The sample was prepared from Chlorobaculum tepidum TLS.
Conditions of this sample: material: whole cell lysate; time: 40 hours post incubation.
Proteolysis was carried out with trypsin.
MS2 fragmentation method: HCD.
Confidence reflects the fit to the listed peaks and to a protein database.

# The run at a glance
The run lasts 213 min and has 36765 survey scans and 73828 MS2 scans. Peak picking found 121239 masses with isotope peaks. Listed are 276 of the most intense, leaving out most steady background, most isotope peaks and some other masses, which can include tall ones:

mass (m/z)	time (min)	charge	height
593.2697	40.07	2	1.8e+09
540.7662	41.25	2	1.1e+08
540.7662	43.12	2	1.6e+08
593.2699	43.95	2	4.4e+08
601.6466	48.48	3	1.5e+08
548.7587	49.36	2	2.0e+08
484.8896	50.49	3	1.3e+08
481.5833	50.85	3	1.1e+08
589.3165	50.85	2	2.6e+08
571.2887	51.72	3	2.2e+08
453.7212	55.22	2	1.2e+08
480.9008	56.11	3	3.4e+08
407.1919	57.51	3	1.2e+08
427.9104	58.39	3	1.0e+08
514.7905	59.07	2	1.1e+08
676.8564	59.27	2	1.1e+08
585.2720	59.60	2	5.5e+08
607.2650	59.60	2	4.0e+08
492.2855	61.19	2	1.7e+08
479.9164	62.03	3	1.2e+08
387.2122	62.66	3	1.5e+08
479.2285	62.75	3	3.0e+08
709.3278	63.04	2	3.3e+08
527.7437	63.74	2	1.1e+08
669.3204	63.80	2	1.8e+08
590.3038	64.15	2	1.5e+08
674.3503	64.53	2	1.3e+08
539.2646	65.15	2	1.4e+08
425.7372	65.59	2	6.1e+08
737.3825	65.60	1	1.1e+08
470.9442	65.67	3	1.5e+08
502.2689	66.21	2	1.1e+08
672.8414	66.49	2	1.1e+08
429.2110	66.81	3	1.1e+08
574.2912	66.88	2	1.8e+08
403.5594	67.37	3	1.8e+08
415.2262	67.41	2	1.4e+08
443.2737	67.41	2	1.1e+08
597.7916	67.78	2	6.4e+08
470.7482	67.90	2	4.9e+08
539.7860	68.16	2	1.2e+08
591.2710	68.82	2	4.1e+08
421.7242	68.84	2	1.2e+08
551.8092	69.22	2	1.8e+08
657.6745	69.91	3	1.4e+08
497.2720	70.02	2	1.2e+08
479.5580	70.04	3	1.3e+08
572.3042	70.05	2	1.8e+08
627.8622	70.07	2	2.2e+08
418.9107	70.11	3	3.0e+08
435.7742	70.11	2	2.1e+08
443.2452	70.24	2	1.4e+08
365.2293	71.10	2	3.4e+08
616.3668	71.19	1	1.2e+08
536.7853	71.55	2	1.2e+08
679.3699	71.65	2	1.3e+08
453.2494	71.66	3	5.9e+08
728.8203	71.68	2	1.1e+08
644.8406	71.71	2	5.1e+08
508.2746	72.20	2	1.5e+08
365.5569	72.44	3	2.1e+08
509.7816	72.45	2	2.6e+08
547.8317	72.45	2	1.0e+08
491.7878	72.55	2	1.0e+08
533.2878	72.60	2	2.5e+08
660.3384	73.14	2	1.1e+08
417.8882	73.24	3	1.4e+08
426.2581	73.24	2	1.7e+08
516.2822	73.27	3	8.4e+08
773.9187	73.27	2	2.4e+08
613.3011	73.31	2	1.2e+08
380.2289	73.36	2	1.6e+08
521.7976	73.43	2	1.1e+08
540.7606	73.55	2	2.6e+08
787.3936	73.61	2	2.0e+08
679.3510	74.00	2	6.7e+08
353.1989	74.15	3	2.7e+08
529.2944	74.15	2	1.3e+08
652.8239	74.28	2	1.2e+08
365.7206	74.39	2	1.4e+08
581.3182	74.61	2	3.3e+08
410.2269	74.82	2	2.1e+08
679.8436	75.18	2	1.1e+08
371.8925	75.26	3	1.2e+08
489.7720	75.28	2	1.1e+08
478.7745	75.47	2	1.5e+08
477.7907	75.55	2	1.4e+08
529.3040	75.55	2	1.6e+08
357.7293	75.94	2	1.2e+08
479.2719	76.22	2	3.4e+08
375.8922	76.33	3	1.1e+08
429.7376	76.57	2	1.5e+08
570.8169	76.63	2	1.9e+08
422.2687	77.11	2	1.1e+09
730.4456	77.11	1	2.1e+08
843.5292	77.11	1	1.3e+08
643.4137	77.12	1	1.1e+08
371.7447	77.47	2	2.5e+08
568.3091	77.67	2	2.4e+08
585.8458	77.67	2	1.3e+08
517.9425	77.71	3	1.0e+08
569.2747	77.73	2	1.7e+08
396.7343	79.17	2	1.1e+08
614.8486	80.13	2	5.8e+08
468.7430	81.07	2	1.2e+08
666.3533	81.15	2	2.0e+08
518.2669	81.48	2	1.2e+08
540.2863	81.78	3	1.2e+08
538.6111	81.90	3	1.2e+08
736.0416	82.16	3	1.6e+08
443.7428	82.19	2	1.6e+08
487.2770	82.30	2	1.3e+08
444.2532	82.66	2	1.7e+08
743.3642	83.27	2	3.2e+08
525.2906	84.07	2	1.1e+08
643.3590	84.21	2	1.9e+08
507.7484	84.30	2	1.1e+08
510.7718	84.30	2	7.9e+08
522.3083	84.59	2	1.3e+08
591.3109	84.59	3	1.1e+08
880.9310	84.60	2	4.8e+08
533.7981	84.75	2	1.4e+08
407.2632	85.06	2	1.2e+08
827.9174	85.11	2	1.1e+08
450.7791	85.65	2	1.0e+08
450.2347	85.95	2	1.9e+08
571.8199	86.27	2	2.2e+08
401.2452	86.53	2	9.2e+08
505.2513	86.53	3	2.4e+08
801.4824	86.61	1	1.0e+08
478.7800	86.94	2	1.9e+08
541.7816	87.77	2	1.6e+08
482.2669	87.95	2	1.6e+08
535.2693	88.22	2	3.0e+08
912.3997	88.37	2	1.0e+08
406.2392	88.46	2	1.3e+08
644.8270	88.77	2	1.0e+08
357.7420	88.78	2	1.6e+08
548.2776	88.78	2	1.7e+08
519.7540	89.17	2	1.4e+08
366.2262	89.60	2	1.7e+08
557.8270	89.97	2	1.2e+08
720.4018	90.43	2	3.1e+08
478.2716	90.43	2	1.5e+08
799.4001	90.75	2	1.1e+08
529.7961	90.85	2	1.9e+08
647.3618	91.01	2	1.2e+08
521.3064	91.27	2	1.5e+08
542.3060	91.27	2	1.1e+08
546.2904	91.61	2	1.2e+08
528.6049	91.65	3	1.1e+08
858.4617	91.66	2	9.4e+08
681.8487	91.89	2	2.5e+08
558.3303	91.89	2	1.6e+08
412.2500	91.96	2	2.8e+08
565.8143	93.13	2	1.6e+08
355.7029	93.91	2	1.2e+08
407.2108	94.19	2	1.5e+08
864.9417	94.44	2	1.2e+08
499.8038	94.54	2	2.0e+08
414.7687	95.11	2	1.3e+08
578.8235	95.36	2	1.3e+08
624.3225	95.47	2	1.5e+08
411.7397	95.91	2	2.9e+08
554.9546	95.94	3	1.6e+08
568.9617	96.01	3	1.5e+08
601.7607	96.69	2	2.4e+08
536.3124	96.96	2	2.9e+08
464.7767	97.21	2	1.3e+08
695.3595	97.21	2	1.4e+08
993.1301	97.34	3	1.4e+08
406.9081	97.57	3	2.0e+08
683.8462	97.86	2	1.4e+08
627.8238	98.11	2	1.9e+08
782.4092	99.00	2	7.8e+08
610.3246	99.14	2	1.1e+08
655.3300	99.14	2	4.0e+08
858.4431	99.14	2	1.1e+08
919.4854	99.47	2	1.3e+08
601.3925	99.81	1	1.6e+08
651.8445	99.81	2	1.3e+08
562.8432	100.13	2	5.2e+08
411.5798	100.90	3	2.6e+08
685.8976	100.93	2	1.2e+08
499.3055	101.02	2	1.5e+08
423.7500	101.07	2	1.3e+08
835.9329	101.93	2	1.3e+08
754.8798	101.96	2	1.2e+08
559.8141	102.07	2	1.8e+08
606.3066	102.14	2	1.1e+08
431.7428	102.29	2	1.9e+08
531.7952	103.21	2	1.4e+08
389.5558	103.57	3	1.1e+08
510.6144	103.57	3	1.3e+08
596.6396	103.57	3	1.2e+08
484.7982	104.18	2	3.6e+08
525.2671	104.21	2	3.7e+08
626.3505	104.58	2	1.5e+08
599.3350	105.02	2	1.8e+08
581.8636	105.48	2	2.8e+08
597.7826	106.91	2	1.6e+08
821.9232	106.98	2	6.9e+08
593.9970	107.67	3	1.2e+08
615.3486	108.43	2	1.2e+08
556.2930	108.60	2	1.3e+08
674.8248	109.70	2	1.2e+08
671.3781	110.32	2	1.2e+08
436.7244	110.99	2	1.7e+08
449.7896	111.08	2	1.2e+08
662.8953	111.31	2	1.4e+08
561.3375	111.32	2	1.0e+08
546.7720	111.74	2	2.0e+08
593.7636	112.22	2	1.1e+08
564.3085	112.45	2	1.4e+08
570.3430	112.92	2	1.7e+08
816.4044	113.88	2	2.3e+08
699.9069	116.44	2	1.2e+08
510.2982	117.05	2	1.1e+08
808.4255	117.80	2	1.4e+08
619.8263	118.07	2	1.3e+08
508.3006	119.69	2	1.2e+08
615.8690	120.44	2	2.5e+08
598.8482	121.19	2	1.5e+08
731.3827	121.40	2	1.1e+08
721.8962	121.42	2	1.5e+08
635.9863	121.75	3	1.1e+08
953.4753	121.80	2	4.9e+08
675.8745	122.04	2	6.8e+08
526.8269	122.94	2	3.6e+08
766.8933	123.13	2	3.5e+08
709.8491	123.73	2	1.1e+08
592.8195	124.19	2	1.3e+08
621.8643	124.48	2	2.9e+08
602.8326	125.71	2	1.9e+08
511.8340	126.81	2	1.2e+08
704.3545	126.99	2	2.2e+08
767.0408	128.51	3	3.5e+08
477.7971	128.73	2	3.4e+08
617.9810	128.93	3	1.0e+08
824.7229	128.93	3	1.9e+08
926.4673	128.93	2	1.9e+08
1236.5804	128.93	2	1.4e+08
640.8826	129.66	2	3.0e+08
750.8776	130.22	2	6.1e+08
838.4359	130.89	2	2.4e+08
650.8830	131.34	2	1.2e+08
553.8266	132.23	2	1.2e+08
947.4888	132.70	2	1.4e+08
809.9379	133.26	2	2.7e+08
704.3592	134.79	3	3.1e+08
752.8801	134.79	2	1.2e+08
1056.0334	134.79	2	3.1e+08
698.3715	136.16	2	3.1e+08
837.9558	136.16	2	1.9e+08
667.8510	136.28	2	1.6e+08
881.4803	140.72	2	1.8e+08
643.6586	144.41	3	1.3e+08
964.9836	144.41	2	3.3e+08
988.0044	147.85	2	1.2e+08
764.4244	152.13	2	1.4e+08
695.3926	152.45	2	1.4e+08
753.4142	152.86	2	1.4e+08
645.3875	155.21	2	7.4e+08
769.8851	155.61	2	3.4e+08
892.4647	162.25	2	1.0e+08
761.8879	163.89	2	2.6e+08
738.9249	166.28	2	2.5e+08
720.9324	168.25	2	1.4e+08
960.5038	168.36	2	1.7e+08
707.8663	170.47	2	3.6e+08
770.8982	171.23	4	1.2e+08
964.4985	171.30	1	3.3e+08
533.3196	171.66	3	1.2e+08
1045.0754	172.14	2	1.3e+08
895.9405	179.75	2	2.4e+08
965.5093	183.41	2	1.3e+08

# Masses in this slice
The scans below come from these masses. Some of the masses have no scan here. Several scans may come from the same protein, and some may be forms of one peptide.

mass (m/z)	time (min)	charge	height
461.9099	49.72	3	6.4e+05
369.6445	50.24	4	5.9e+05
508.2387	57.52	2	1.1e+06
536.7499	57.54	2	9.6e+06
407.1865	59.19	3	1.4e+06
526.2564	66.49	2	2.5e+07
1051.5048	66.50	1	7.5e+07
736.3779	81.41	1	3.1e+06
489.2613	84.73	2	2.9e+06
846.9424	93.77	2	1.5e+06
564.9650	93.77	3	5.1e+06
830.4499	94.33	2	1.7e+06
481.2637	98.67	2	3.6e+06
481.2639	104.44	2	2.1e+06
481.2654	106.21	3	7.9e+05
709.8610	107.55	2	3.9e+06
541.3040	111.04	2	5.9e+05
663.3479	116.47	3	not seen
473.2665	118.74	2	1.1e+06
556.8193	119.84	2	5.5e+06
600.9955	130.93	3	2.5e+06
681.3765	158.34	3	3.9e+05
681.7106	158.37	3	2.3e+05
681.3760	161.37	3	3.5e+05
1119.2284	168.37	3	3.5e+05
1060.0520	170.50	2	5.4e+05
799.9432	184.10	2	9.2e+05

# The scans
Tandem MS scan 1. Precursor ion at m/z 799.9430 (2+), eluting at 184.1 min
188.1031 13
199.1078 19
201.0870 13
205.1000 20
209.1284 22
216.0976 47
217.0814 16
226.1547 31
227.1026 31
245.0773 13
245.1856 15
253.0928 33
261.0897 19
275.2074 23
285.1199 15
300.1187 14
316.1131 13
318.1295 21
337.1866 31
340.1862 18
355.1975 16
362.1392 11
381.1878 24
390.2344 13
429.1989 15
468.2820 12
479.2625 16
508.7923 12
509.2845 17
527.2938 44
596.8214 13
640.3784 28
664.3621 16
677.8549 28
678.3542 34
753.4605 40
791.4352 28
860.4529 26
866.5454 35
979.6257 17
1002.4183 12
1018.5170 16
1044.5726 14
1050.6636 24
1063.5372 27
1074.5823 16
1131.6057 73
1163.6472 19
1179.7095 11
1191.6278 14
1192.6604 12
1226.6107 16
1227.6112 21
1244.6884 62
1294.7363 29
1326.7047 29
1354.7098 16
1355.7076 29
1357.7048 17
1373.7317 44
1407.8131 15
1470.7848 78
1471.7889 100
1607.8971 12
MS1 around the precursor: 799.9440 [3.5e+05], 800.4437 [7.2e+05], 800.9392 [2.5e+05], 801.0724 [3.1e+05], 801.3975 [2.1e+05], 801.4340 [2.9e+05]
Top hit: unassigned

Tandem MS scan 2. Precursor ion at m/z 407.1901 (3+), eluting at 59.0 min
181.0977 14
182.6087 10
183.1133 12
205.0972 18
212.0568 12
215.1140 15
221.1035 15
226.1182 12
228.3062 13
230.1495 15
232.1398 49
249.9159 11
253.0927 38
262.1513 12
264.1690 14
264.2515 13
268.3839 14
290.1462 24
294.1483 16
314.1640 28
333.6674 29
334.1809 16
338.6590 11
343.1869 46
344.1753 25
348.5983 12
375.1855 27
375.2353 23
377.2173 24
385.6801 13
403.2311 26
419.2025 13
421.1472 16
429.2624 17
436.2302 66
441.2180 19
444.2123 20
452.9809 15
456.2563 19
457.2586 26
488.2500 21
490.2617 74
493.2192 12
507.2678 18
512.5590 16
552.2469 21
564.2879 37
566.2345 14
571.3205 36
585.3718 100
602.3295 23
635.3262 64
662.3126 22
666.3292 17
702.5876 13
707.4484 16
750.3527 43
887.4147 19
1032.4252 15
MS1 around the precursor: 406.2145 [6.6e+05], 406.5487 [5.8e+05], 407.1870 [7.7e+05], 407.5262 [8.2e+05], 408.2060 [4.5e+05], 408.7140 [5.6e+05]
Top hit: FGQHDAGAGFGR (99%)
Peaks accounted for: 436.2302 -> y4, 635.3262 -> y7, 232.1398 -> y2, 750.3527 -> y8, 564.2879 -> y6, 444.2123 -> y9++, 887.4147 -> y9, 507.2678 -> y5, 205.0972 -> b2, 215.1140 -> y2-NH3, 419.2025 -> y4-NH3

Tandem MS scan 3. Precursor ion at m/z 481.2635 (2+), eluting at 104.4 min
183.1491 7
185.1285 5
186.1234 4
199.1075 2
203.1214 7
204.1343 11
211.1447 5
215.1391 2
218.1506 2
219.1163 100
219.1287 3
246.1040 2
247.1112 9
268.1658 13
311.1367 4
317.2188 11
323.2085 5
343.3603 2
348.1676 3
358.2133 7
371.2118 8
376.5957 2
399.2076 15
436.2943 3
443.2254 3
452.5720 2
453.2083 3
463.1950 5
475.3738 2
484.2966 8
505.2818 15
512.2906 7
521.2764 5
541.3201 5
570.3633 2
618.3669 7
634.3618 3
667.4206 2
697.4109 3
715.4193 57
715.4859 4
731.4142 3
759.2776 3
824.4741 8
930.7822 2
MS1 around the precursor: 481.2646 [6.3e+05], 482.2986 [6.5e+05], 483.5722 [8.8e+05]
Top hit: M(+15.99)VPLGMLGK (99%)
Peaks accounted for: 219.1163 -> a2, 715.4193 -> y7, 399.2076 -> int. PLGM, 505.2818 -> y5, 268.1658 -> int. PLG, 317.2188 -> y3, 204.1343 -> y2, 247.1112 -> b2, 183.1491 -> int. PL-CO, 618.3669 -> y6, 512.2906 -> int. PLGML, 358.2133 -> y7++, 211.1447 -> int. PL, 186.1234 -> y2-H2O

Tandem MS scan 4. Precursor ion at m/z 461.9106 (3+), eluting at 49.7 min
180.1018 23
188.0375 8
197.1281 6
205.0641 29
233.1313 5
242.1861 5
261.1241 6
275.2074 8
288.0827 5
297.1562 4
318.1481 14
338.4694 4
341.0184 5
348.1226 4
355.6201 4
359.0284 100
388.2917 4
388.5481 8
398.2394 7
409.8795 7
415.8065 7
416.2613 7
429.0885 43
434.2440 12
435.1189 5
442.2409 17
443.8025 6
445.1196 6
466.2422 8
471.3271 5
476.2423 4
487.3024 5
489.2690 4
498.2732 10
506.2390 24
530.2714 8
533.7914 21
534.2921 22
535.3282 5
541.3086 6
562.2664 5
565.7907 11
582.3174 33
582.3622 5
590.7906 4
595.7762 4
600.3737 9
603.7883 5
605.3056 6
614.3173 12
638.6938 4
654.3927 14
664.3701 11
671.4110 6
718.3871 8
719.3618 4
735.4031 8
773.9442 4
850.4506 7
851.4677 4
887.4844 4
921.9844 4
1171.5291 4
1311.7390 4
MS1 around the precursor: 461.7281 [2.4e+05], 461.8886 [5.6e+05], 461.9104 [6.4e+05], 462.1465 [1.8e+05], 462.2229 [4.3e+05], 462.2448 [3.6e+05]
Top hit: GVPAQPM(+15.99)RDQLR (90%)
Peaks accounted for: 582.3174 -> y10-CH4SO++, 534.2921 -> y9-CH4SO++ isotope, 533.7914 -> y9-CH4SO++, 434.2440 -> y7-CH4SO++, 614.3173 -> y10++, 565.7907 -> y9++, 498.2732 -> y8-CH4SO++, 530.2714 -> y8++, 466.2422 -> y7++, 416.2613 -> y3, 409.8795 -> y10+++, 605.3056 -> b11++
Apparently also in the isolation window: LM(+15.99)GDDTAEM(+15.99)IKK, 3+, precursor 461.89. Ions: 261.1241 -> b2, 275.2074 -> y2, 318.1481 -> b3, 388.2917 -> y3, 535.3282 -> y4, 664.3701 -> y5, 735.4031 -> y6

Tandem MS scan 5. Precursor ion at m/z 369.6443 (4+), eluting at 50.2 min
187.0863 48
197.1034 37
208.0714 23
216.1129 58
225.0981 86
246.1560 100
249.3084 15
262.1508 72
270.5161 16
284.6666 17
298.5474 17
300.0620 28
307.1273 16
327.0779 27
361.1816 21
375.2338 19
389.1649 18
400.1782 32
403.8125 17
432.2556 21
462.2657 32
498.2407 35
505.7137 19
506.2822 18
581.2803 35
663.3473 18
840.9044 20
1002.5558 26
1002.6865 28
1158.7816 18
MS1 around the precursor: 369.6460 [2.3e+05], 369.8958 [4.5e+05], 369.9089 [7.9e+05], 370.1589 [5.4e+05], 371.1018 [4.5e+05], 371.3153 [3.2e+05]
Top hit: none found

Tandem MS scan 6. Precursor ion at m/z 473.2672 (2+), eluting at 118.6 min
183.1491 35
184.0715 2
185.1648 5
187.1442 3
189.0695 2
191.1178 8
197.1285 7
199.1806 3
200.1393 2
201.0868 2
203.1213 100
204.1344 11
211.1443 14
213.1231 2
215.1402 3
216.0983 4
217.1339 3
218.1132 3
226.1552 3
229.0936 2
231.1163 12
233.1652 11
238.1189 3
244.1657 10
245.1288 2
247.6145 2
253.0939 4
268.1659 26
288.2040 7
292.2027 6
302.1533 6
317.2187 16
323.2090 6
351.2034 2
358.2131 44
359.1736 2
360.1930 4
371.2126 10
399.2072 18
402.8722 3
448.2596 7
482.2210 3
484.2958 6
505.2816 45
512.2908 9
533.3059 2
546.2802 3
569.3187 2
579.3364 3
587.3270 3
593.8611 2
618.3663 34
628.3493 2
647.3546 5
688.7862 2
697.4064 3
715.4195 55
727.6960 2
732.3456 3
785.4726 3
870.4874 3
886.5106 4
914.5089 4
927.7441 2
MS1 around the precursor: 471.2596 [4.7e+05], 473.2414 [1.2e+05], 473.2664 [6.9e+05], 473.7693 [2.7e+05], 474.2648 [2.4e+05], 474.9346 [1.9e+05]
Relative to scan 3, the neutral mass is about 15.99 Da lighter. Shared peaks include scan 3's y2, y3, y5, y6, y7 and y7++. Moved by the same mass: that scan's b2 to 231.1163.
Top hit: MVPLGMLGK (99%)
Peaks accounted for: 203.1213 -> a2, 715.4195 -> y7, 505.2816 -> y5, 358.2131 -> y7++, 183.1491 -> int. PL-CO, 618.3663 -> y6, 268.1659 -> int. PLG, 399.2072 -> int. PLGM, 317.2187 -> y3, 211.1443 -> int. PL, 231.1163 -> b2, 204.1344 -> y2, 512.2908 -> int. PLGML, 448.2596 -> y4, 197.1285 -> int. VP, 302.1533 -> int. LGM, 189.0695 -> int. GM, 359.1736 -> int. GMLG

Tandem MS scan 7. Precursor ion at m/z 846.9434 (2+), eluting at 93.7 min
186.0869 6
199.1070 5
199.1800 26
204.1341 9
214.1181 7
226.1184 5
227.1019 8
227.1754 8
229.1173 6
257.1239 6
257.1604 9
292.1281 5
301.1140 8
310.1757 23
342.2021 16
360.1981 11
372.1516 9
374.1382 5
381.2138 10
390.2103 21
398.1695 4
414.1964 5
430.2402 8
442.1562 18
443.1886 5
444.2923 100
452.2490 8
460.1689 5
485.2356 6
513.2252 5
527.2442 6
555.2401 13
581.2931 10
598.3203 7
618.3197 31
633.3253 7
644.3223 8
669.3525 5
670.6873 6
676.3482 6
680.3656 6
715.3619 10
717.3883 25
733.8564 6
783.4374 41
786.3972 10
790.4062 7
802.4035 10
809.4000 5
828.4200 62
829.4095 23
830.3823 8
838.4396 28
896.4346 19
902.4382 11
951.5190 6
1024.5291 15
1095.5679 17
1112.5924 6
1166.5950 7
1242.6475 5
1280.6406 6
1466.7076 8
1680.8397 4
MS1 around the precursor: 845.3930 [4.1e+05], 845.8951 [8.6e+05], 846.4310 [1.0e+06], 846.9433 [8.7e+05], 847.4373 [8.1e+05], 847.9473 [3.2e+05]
Top hit: LIDANAAKSEVEAAYK (99%)
Peaks accounted for: 838.4396 -> precursor-NH3++, 199.1800 -> a2, 310.1757 -> y2, 896.4346 -> y8, 1095.5679 -> y10, 342.2021 -> b3, 1024.5291 -> y9, 581.2931 -> y5, 381.2138 -> y3, 372.1516 -> int. DANA, 301.1140 -> int. DAN, 1466.7076 -> y14, 452.2490 -> y4, 227.1754 -> b2, 1166.5950 -> y11, 598.3203 -> b6, 790.4062 -> y15++, 680.3656 -> y6, 1112.5924 -> b11, 733.8564 -> y14++, 676.3482 -> y13++, 257.1239 -> int. ANA, 1280.6406 -> y12, 669.3525 -> b7, 414.1964 -> int. IDAN, 809.4000 -> y7

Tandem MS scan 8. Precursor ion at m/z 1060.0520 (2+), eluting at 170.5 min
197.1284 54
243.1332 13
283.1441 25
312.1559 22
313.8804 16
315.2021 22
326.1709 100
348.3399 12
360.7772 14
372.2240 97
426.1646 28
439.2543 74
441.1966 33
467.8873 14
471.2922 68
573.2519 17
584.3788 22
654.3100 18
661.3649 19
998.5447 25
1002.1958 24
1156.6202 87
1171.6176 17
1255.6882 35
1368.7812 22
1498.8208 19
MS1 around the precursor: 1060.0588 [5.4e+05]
Top hit: YFDPVELVGTGDIEIVGPAK (90%)
Peaks accounted for: 326.1709 -> int. PVE, 372.2240 -> y4, 1156.6202 -> y12, 439.2543 -> int. PVEL, 471.2922 -> y5, 197.1284 -> int. PV, 1255.6882 -> y13, 441.1966 -> int. DPVE, 426.1646 -> b3, 283.1441 -> a2, 998.5447 -> y10, 1368.7812 -> y14, 584.3788 -> y6, 315.2021 -> y3, 312.1559 -> int. DPV, 243.1332 -> int. EL

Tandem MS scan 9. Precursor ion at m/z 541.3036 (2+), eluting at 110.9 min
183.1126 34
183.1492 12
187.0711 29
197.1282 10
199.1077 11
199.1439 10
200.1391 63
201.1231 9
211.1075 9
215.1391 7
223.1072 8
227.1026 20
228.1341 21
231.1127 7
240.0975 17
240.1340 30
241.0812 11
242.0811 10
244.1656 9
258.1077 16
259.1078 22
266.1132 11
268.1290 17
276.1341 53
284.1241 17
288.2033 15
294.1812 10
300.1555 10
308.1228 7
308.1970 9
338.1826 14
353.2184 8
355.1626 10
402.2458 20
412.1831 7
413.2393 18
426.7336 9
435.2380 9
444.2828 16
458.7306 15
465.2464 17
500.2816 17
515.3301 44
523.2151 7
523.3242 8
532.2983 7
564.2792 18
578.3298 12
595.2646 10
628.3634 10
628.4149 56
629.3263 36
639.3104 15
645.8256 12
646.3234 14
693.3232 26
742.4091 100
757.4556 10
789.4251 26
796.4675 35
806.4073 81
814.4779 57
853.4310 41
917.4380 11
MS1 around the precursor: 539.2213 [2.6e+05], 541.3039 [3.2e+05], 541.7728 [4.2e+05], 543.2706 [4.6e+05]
Top hit: GE(-18.01)VGEIINLR (65%); alternatively anything else (35%)
Peaks accounted for: 814.4779 -> y7, 628.4149 -> y5, 515.3301 -> y4, 796.4675 -> y7-H2O, 240.1340 -> a3, 402.2458 -> y3, 413.2393 -> int. GEII, 268.1290 -> b3, 288.2033 -> y2, 300.1555 -> int. GEI, 757.4556 -> y6, 532.2983 -> precursor-H2O++

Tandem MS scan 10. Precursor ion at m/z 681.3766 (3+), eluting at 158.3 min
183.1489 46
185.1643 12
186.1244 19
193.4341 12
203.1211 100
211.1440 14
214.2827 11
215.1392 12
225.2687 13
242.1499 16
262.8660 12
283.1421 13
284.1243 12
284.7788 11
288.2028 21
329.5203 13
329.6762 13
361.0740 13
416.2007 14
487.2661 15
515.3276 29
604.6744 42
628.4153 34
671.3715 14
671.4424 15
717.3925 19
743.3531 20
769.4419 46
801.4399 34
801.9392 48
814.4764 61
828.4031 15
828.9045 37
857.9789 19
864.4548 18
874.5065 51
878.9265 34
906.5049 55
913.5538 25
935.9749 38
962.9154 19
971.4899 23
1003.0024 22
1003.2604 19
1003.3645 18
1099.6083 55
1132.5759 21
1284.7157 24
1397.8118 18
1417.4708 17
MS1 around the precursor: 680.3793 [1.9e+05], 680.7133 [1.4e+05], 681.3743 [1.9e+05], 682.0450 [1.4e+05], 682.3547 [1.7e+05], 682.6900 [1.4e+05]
Top hit: MVPLGM(+15.99)LGKGEVGEIINLR (99%)
Peaks accounted for: 203.1211 -> a2, 814.4764 -> y7, 1099.6083 -> y10, 906.5049 -> y17++, 874.5065 -> y17-CH4SO++, 801.9392 -> y15++ isotope, 769.4419 -> y15-CH4SO++, 604.6744 -> y17+++, 801.4399 -> y15++, 628.4153 -> y5, 515.3276 -> y4, 913.5538 -> y8, 1284.7157 -> y12, 288.2028 -> y2, 857.9789 -> y16++, 1397.8118 -> y13

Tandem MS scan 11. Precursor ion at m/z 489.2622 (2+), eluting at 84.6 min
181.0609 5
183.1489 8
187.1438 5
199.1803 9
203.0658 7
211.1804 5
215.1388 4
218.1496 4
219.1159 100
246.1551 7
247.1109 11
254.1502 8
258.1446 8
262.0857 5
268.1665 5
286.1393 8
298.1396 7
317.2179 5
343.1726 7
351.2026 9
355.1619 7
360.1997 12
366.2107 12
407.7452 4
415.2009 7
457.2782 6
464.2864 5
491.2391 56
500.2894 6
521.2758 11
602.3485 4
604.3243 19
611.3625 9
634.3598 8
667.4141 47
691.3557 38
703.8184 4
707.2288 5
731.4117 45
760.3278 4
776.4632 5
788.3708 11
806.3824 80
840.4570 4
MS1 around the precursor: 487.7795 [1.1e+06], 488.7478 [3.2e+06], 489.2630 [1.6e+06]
Relative to scan 3, this peptide measures about 16.00 Da heavier. The peaks in common include scan 3's b2 and y3. Shifted by that mass, divided by the ion's charge: scan 3's y5 to 521.2758, y6 to 634.3598, y7 to 731.4117, y7++ to 366.2107.
Top hit: M(+15.99)VPLGM(+15.99)LGK (99%)
Peaks accounted for: 219.1159 -> a2, 667.4141 -> y7-CH4SO, 731.4117 -> y7, 366.2107 -> y7++, 521.2758 -> y5, 247.1109 -> b2, 634.3598 -> y6, 415.2009 -> int. PLGM(+15.99), 457.2782 -> y5-CH4SO, 268.1665 -> int. PLG, 317.2179 -> y3
Apparently also in the isolation window: GIDSIMNAR, 2+, precursor 488.75. Ions: 246.1551 -> y2, 286.1393 -> b3, 360.1997 -> y3, 491.2391 -> y4, 604.3243 -> y5, 691.3557 -> y6, 806.3824 -> y7

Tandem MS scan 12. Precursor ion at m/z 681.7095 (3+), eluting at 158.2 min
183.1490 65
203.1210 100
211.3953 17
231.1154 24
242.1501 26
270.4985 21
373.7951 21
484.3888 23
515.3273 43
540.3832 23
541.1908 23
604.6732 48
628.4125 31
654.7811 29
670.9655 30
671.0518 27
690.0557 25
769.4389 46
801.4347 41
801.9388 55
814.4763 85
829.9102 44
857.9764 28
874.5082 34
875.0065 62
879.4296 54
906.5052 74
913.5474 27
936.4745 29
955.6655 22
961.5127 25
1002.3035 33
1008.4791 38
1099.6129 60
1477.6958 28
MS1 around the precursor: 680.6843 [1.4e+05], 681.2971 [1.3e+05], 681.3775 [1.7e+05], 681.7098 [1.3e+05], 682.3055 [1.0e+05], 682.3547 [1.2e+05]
Top hit: MVPLGM(+15.99)LGKGEVGEIINLR isolated at M+1 (90%)
Peaks accounted for: 203.1210 -> a2, 814.4763 -> y7, 906.5052 -> y17++, 875.0065 -> y17-CH4SO++ isotope, 1099.6129 -> y10, 801.9388 -> y15++ isotope, 604.6732 -> y17+++, 769.4389 -> y15-CH4SO++, 515.3273 -> y4, 801.4347 -> y15++, 874.5082 -> y17-CH4SO++, 628.4125 -> y5, 857.9764 -> y16++, 913.5474 -> y8, 231.1154 -> b2

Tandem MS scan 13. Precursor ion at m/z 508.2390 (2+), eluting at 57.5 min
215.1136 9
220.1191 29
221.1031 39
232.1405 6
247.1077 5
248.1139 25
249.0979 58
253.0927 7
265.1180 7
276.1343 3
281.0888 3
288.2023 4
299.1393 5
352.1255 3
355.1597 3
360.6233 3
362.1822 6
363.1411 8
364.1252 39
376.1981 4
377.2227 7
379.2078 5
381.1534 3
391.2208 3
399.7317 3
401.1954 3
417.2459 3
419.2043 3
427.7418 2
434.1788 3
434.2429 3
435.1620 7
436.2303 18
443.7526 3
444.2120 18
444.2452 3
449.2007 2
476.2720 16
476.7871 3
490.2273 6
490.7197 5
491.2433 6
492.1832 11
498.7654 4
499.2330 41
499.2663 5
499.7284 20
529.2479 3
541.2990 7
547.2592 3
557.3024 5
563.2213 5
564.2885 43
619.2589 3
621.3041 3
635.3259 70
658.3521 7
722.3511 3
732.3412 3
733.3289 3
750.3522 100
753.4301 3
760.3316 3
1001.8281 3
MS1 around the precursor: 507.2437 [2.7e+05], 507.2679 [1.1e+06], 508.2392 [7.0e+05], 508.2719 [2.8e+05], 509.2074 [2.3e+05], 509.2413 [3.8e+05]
Compared with scan 2, this peptide measures about 204.09 Da lighter. The peaks in common include scan 2's y2, y4, y6, y7, y8 and y9++.
Top hit: QHDAGAGFGR (99%)
Peaks accounted for: 750.3522 -> y8, 635.3259 -> y7, 249.0979 -> b2-NH3, 564.2885 -> y6, 499.2330 -> precursor-H2O++, 364.1252 -> b3-NH3, 248.1139 -> b2-H2O, 499.7284 -> precursor-NH3++, 436.2303 -> y4, 444.2120 -> y9++, 492.1832 -> b5-NH3, 215.1136 -> y2-NH3, 363.1411 -> b3-H2O, 435.1620 -> b4-NH3, 253.0927 -> int. HD, 362.1822 -> y3-NH3, 232.1405 -> y2, 563.2213 -> b6-NH3, 379.2078 -> y3, 419.2043 -> y4-NH3, 733.3289 -> y8-NH3, 547.2592 -> y6-NH3, 732.3412 -> y8-H2O, 619.2589 -> b7-H2O, 381.1534 -> b3, 434.1788 -> b4-H2O, 276.1343 -> int. AGF

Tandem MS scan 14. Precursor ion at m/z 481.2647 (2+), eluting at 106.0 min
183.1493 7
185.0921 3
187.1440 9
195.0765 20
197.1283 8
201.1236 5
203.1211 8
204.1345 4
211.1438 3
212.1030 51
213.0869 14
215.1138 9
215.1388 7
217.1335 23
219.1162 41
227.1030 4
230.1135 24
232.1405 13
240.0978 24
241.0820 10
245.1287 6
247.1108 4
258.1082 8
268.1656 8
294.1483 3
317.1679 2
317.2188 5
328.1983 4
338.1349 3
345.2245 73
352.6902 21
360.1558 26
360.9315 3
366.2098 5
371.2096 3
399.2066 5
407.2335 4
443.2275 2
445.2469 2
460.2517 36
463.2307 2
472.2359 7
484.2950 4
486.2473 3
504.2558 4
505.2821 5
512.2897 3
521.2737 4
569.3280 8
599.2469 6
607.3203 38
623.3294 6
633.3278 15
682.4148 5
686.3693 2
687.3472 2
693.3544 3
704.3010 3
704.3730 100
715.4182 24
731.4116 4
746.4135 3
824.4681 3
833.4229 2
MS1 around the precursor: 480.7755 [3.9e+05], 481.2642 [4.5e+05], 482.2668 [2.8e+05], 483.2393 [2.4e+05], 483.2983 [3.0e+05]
The same precursor as scan 3, but 2 min later. The peaks in common include scan 3's b2, y2, y3, y5 and y7.
Top hit: M(+15.99)VPLGMLGK (85%); alternatively anything else (15%)
Peaks accounted for: 219.1162 -> a2, 715.4182 -> y7, 317.2188 -> y3, 505.2821 -> y5, 204.1345 -> y2, 247.1108 -> b2

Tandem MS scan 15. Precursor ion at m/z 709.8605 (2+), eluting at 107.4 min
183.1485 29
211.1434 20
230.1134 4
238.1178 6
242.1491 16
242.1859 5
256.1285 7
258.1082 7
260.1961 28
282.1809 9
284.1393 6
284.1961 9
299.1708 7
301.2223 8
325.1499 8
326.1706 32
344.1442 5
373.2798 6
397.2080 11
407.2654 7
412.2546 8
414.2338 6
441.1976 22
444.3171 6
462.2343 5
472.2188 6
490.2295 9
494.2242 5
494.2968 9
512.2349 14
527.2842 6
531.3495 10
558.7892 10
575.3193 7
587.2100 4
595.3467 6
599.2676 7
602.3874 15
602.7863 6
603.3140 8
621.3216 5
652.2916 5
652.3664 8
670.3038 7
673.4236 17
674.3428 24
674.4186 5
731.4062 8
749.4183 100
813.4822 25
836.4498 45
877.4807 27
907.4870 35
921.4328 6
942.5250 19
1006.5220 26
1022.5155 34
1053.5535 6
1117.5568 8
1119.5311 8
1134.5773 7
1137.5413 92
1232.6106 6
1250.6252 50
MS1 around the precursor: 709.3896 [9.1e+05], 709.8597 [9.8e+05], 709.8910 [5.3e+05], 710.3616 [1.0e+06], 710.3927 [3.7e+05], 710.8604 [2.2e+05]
Top hit: APLDDASPGTSFLK (99%)
Peaks accounted for: 749.4183 -> y7, 1137.5413 -> y11, 1250.6252 -> y12, 836.4498 -> y8, 907.4870 -> y9, 1022.5155 -> y10, 326.1706 -> int. PLD, 183.1485 -> int. PL-CO, 260.1961 -> y2, 674.3428 -> y13++, 441.1976 -> int. PLDD, 211.1434 -> int. PL, 512.2349 -> b5, 397.2080 -> b4, 494.2968 -> y4, 490.2295 -> int. PGTSF, 282.1809 -> b3, 1119.5311 -> y11-H2O, 731.4062 -> y7-H2O, 652.3664 -> y6, 603.3140 -> int. PGTSFL, 407.2654 -> y3, 256.1285 -> int. ASP, 670.3038 -> b7, 599.2676 -> int. PLDDAS, 1232.6106 -> y12-H2O, 595.3467 -> y5, 238.1178 -> int. ASP-H2O, 494.2242 -> b5-H2O, 242.1859 -> y2-H2O, 344.1442 -> int. LDD, 652.2916 -> b7-H2O
Apparently also in the isolation window: LGLQEGM(+15.99)AASAIIK, 2+, precursor 709.39. Ions: 284.1961 -> b3, 373.2798 -> y3, 412.2546 -> b4, 444.3171 -> y4, 531.3495 -> y5, 602.3874 -> y6, 673.4236 -> y7, 877.4807 -> y9, 1006.5220 -> y10, 1134.5773 -> y11

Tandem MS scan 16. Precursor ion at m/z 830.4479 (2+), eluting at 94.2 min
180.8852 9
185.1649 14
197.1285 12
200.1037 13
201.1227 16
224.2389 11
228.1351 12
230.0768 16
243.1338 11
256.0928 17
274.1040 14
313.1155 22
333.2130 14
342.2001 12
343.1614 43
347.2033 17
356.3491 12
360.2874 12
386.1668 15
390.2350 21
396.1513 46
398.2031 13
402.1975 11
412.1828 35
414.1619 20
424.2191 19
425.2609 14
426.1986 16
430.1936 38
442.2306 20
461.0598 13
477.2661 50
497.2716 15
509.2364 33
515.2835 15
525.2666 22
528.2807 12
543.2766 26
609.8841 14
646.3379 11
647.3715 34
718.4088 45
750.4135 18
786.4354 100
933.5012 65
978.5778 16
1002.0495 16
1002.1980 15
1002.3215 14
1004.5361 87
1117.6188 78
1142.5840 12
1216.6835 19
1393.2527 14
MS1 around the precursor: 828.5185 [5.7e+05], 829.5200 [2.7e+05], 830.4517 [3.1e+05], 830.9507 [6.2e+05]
Top hit: IGGDTVIASQAGISGSVK (99%)
Peaks accounted for: 1004.5361 -> y11, 1117.6188 -> y12, 933.5012 -> y10, 477.2661 -> y5, 718.4088 -> y8, 343.1614 -> b4, 647.3715 -> y7, 543.2766 -> b6, 525.2666 -> b6-H2O, 390.2350 -> y4, 1216.6835 -> y13, 256.0928 -> int. GDT-H2O, 426.1986 -> b5-H2O, 230.0768 -> int. GGD, 201.1227 -> int. TV, 515.2835 -> a6, 333.2130 -> y3, 274.1040 -> int. GDT, 200.1037 -> int. QA, 228.1351 -> b3

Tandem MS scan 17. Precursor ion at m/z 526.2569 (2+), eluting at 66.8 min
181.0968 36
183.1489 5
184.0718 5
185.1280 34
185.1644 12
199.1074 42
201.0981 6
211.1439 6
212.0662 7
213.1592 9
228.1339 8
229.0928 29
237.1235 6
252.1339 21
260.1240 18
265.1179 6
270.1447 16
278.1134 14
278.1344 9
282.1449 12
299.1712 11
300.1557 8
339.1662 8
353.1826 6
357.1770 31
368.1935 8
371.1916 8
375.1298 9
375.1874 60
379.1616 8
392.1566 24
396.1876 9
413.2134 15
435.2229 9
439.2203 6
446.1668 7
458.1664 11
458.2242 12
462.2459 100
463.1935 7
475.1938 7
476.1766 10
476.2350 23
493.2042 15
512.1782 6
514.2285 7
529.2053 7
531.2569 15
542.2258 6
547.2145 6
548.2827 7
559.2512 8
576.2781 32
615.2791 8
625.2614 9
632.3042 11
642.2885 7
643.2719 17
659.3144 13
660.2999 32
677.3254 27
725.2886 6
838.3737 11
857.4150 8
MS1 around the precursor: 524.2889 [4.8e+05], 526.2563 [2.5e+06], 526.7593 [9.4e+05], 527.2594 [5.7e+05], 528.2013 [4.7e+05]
Top hit: ALNNYTPTAS (99%)
Peaks accounted for: 375.1874 -> y4, 185.1280 -> b2, 660.2999 -> b6-NH3, 576.2781 -> b5, 357.1770 -> y4-H2O, 677.3254 -> b6, 392.1566 -> int. NNY, 476.2350 -> y5, 252.1339 -> int. PTA-H2O, 260.1240 -> y3-H2O, 270.1447 -> int. PTA, 413.2134 -> b4, 493.2042 -> int. NNYT, 659.3144 -> b6-H2O, 282.1449 -> b3-NH3, 458.2242 -> y5-H2O, 299.1712 -> b3, 278.1344 -> y3, 396.1876 -> b4-NH3, 857.4150 -> b8-H2O, 300.1557 -> int. TPT, 371.1916 -> int. TPTA, 379.1616 -> int. NYT, 559.2512 -> b5-NH3, 548.2827 -> a5

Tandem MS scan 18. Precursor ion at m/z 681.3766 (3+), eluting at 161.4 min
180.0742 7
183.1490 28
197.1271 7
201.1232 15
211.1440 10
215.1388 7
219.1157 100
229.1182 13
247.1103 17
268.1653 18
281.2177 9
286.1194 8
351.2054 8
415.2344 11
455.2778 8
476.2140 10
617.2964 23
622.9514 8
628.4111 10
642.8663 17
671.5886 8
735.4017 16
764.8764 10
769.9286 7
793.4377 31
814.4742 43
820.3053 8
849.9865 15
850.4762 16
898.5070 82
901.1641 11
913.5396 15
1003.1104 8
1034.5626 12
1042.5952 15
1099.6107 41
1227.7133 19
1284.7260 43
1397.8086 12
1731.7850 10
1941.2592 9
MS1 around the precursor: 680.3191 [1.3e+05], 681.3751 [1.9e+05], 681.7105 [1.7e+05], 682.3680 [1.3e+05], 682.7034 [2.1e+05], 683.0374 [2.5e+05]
The same precursor as scan 10, but 3 min later. A modification may sit on another residue here, which would move the fragments between the two sites. Shared peaks include that scan's y5, y7, y8, y10, y12 and y13.
Top hit: M(+15.99)VPLGMLGKGEVGEIINLR (99%)
Peaks accounted for: 219.1157 -> a2, 898.5070 -> y17++, 814.4742 -> y7, 1284.7260 -> y12, 1099.6107 -> y10, 793.4377 -> y15++, 183.1490 -> int. PL-CO, 1227.7133 -> y11, 268.1653 -> int. PLG, 247.1103 -> b2, 642.8663 -> y12++, 849.9865 -> y16++, 201.1232 -> int. EV-CO, 913.5396 -> y8, 1042.5952 -> y9, 229.1182 -> int. EV, 1397.8086 -> y13, 415.2344 -> int. LGML, 211.1440 -> int. PL, 628.4111 -> y5, 197.1271 -> int. VP

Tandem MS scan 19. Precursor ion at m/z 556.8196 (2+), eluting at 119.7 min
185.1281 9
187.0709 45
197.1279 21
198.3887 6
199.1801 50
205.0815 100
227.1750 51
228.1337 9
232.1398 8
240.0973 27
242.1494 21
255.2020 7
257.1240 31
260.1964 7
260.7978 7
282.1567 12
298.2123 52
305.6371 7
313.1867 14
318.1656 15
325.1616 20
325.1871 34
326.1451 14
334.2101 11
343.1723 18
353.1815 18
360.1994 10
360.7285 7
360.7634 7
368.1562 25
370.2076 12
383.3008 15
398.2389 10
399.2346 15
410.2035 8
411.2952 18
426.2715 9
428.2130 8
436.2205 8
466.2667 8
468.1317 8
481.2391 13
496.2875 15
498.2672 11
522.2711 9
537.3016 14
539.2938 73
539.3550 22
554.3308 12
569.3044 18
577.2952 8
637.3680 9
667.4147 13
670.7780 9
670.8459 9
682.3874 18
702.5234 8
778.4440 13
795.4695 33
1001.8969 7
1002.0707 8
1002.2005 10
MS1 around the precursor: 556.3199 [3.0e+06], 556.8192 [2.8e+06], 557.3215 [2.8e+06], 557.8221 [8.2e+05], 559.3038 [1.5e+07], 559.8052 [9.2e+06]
Top hit: LLALQQQLGE (99%)
Peaks accounted for: 205.0815 -> y2, 298.2123 -> b3, 227.1750 -> b2, 199.1801 -> a2, 187.0709 -> y2-H2O, 795.4695 -> b7, 539.3550 -> b5, 411.2952 -> b4, 383.3008 -> a4, 318.1656 -> y3, 313.1867 -> int. ALQ, 667.4147 -> b6, 778.4440 -> b7-NH3, 370.2076 -> int. LQQ, 498.2672 -> int. LQQQ, 426.2715 -> int. LALQ, 428.2130 -> y4-H2O

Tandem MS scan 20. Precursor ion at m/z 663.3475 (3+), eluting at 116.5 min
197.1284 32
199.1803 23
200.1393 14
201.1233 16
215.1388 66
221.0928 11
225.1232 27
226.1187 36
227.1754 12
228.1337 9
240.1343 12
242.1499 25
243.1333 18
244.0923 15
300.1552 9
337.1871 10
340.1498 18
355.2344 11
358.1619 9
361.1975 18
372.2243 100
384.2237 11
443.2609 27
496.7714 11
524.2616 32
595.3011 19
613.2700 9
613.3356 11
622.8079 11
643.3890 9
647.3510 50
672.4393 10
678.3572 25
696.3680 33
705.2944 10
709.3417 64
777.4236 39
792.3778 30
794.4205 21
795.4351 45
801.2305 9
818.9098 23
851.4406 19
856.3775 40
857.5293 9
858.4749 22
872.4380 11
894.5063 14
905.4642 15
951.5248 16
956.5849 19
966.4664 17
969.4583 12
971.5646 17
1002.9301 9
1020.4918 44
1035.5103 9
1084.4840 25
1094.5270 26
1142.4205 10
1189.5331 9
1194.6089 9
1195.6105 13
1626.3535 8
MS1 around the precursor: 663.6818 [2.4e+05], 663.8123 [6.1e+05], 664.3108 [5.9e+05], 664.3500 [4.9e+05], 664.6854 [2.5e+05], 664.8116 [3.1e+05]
Top hit: VTIHSGTVVGADGFGFAPQK (99%)
Peaks accounted for: 372.2243 -> y3, 647.3510 -> y6, 795.4351 -> b8, 777.4236 -> b8-H2O, 696.3680 -> b7, 443.2609 -> y4, 1094.5270 -> y11, 678.3572 -> b7-H2O, 794.4205 -> y7, 851.4406 -> y8, 966.4664 -> y9, 951.5248 -> b10, 201.1233 -> b2, 244.0923 -> int. GAD, 894.5063 -> b9, 1195.6105 -> b13 isotope, 228.1337 -> int. VGA, 1194.6089 -> b13
Apparently also in the isolation window: ELDLM(+15.99)NAYWR, 2+, precursor 663.81. Ions: 243.1333 -> b2, 358.1619 -> b3, 361.1975 -> y2, 524.2616 -> y3, 595.3011 -> y4, 709.3417 -> y5, 856.3775 -> y6, 969.4583 -> y7, 1084.4840 -> y8

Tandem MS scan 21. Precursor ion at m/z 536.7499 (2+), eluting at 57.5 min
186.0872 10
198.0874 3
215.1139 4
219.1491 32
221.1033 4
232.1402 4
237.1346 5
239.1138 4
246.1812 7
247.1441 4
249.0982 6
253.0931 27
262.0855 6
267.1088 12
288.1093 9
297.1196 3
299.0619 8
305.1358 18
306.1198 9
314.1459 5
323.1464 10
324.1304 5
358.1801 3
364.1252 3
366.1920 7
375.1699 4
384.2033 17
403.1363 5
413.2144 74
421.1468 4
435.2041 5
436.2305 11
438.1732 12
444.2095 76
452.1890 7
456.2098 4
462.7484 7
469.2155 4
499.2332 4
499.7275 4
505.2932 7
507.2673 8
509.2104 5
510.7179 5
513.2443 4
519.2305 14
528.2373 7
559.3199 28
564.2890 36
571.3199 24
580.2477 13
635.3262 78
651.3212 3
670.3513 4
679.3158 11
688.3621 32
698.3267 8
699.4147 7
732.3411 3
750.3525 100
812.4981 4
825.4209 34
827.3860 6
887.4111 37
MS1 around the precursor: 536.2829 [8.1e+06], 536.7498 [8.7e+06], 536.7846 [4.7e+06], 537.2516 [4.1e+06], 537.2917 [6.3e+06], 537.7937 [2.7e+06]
Against scan 13, the neutral mass is about 57.02 Da heavier. The two peak together, so the shorter may have broken off the longer in the ion source. The peaks in common include scan 13's y2, y4, y6, y7, y8 and y9++. Moved by the same mass: scan 13's b3 to 438.1732 (b4 here).
Top hit: GQHDAGAGFGR (99%)
Peaks accounted for: 750.3525 -> y8, 635.3262 -> y7, 444.2095 -> y9++, 887.4111 -> y9, 564.2890 -> y6, 253.0931 -> int. HD, 305.1358 -> b3-H2O, 438.1732 -> b4, 436.2305 -> y4, 186.0872 -> b2, 323.1464 -> b3, 306.1198 -> b3-NH3, 507.2673 -> y5, 528.2373 -> precursor-NH3++, 452.1890 -> int. QHDA, 509.2104 -> b5, 435.2041 -> y9-H2O++, 324.1304 -> int. HDA, 215.1139 -> y2-NH3, 499.2332 -> y10-H2O++, 499.7275 -> y10-NH3++, 421.1468 -> b4-NH3, 232.1402 -> y2, 732.3411 -> y8-H2O

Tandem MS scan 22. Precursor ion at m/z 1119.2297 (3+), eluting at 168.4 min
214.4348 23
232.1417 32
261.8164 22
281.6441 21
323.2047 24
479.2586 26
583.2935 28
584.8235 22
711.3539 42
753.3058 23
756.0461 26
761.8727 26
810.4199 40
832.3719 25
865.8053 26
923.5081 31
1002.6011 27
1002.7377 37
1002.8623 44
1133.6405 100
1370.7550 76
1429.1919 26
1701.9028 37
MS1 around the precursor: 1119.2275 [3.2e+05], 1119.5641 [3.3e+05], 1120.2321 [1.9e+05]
Top hit: LAEM(+15.99)GFSVGQTIEVIENSPGM(+15.99)PLLVQVHDGR (60%); alternatively anything else (40%)
Peaks accounted for: 1133.6405 -> y10, 1370.7550 -> y13-CH4SO, 711.3539 -> y6, 810.4199 -> y7, 232.1417 -> y2, 923.5081 -> y8, 583.2935 -> y5

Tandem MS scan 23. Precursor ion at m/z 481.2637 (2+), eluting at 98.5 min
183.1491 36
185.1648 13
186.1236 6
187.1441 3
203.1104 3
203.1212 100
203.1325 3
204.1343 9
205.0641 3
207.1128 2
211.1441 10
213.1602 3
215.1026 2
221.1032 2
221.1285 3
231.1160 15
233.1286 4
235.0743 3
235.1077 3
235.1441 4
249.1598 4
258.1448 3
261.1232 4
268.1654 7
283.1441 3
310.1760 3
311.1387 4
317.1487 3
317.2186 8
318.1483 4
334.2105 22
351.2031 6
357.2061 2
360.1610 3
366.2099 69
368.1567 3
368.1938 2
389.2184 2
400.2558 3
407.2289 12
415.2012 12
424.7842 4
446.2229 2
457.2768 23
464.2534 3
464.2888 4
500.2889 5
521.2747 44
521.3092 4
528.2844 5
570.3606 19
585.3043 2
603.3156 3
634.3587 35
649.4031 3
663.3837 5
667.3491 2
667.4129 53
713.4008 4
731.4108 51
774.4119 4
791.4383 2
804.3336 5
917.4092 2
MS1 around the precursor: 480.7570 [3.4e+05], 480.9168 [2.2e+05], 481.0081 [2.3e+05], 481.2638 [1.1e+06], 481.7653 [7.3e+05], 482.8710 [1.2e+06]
Against scan 11, the neutral mass is about 16.00 Da lighter. Recurring here: that scan's y3, y5, y6, y7 and y7++. Shifted by that mass: scan 11's b2 to 231.1160.
Top hit: MVPLGM(+15.99)LGK (99%)
Peaks accounted for: 203.1212 -> a2, 366.2099 -> y7++, 667.4129 -> y7-CH4SO, 731.4108 -> y7, 521.2747 -> y5, 183.1491 -> int. PL-CO, 634.3587 -> y6, 457.2768 -> y5-CH4SO, 334.2105 -> y7-CH4SO++, 570.3606 -> y6-CH4SO, 231.1160 -> b2, 407.2289 -> y8-NH3++, 415.2012 -> int. PLGM(+15.99), 211.1441 -> int. PL, 204.1343 -> y2, 317.2186 -> y3, 268.1654 -> int. PLG, 186.1236 -> y2-H2O, 528.2844 -> int. PLGM(+15.99)L, 318.1483 -> int. LGM(+15.99), 464.2534 -> y4, 205.0641 -> int. GM(+15.99), 400.2558 -> y4-CH4SO, 585.3043 -> int. PLGM(+15.99)LG

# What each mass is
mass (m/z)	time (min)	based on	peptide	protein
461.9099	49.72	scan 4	GVPAQPM(+15.99)RDQLR	lpxD
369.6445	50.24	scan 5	unlabelled	-
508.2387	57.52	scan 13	QHDAGAGFGR	Ferrous iron transporter FeoA-like domain-containing protein (Q8KBP1)
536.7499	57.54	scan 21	GQHDAGAGFGR	Ferrous iron transporter FeoA-like domain-containing protein (Q8KBP1)
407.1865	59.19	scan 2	FGQHDAGAGFGR	Ferrous iron transporter FeoA-like domain-containing protein (Q8KBP1)
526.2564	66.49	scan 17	ALNNYTPTAS	rpsT
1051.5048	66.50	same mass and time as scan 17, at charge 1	ALNNYTPTAS	rpsT
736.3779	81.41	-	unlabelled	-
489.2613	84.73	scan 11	M(+15.99)VPLGM(+15.99)LGK	Ferrous iron transporter FeoA-like domain-containing protein (Q8KBP1)
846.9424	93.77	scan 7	LIDANAAKSEVEAAYK	rpsT
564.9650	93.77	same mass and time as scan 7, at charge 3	LIDANAAKSEVEAAYK	rpsT
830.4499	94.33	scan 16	IGGDTVIASQAGISGSVK	lpxD
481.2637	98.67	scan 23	MVPLGM(+15.99)LGK	Ferrous iron transporter FeoA-like domain-containing protein (Q8KBP1)
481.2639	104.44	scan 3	M(+15.99)VPLGMLGK	Ferrous iron transporter FeoA-like domain-containing protein (Q8KBP1)
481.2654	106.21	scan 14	M(+15.99)VPLGMLGK	Ferrous iron transporter FeoA-like domain-containing protein (Q8KBP1)
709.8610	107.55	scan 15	APLDDASPGTSFLK	lpxD
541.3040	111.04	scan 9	GE(-18.01)VGEIINLR (uncertain)	Ferrous iron transporter FeoA-like domain-containing protein (Q8KBP1), if the peptide is right
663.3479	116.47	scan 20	VTIHSGTVVGADGFGFAPQK	lpxD
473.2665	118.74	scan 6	MVPLGMLGK	Ferrous iron transporter FeoA-like domain-containing protein (Q8KBP1)
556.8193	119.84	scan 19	LLALQQQLGE	lpxD
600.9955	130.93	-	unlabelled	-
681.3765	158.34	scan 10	MVPLGM(+15.99)LGKGEVGEIINLR	Ferrous iron transporter FeoA-like domain-containing protein (Q8KBP1)
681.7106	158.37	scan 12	MVPLGM(+15.99)LGKGEVGEIINLR isolated at M+1	Ferrous iron transporter FeoA-like domain-containing protein (Q8KBP1)
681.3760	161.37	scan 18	M(+15.99)VPLGMLGKGEVGEIINLR	Ferrous iron transporter FeoA-like domain-containing protein (Q8KBP1)
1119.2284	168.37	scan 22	LAEM(+15.99)GFSVGQTIEVIENSPGM(+15.99)PLLVQVHDGR (uncertain)	Ferrous iron transporter FeoA-like domain-containing protein (Q8KBP1), if the peptide is right
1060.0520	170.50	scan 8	YFDPVELVGTGDIEIVGPAK	lpxD
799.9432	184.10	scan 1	unlabelled	-

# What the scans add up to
- Scans 2, 3, 6, 10, 11, 12, 13, 14, 18, 21 and 23: 5 peptides of Ferrous iron transporter FeoA-like domain-containing protein (CT1744, Q8KBP1). These scans cover residues 1-31 of its 93 residues. Scans 9 and 22 may belong here too.
- Scans 4, 8, 15, 16, 19 and 20: 6 peptides of UDP-3-O-acylglucosamine N-acyltransferase (lpxD, Q8KCQ3). These scans cover residues 13-32, 67-80, 176-195, 250-267, 311-322 and 344-353 of its 353 residues.
- Scans 7 and 17: 2 peptides of Small ribosomal subunit protein bS20 (rpsT, Q8KFR1). These scans cover residues 38-53 and 83-92 of its 92 residues.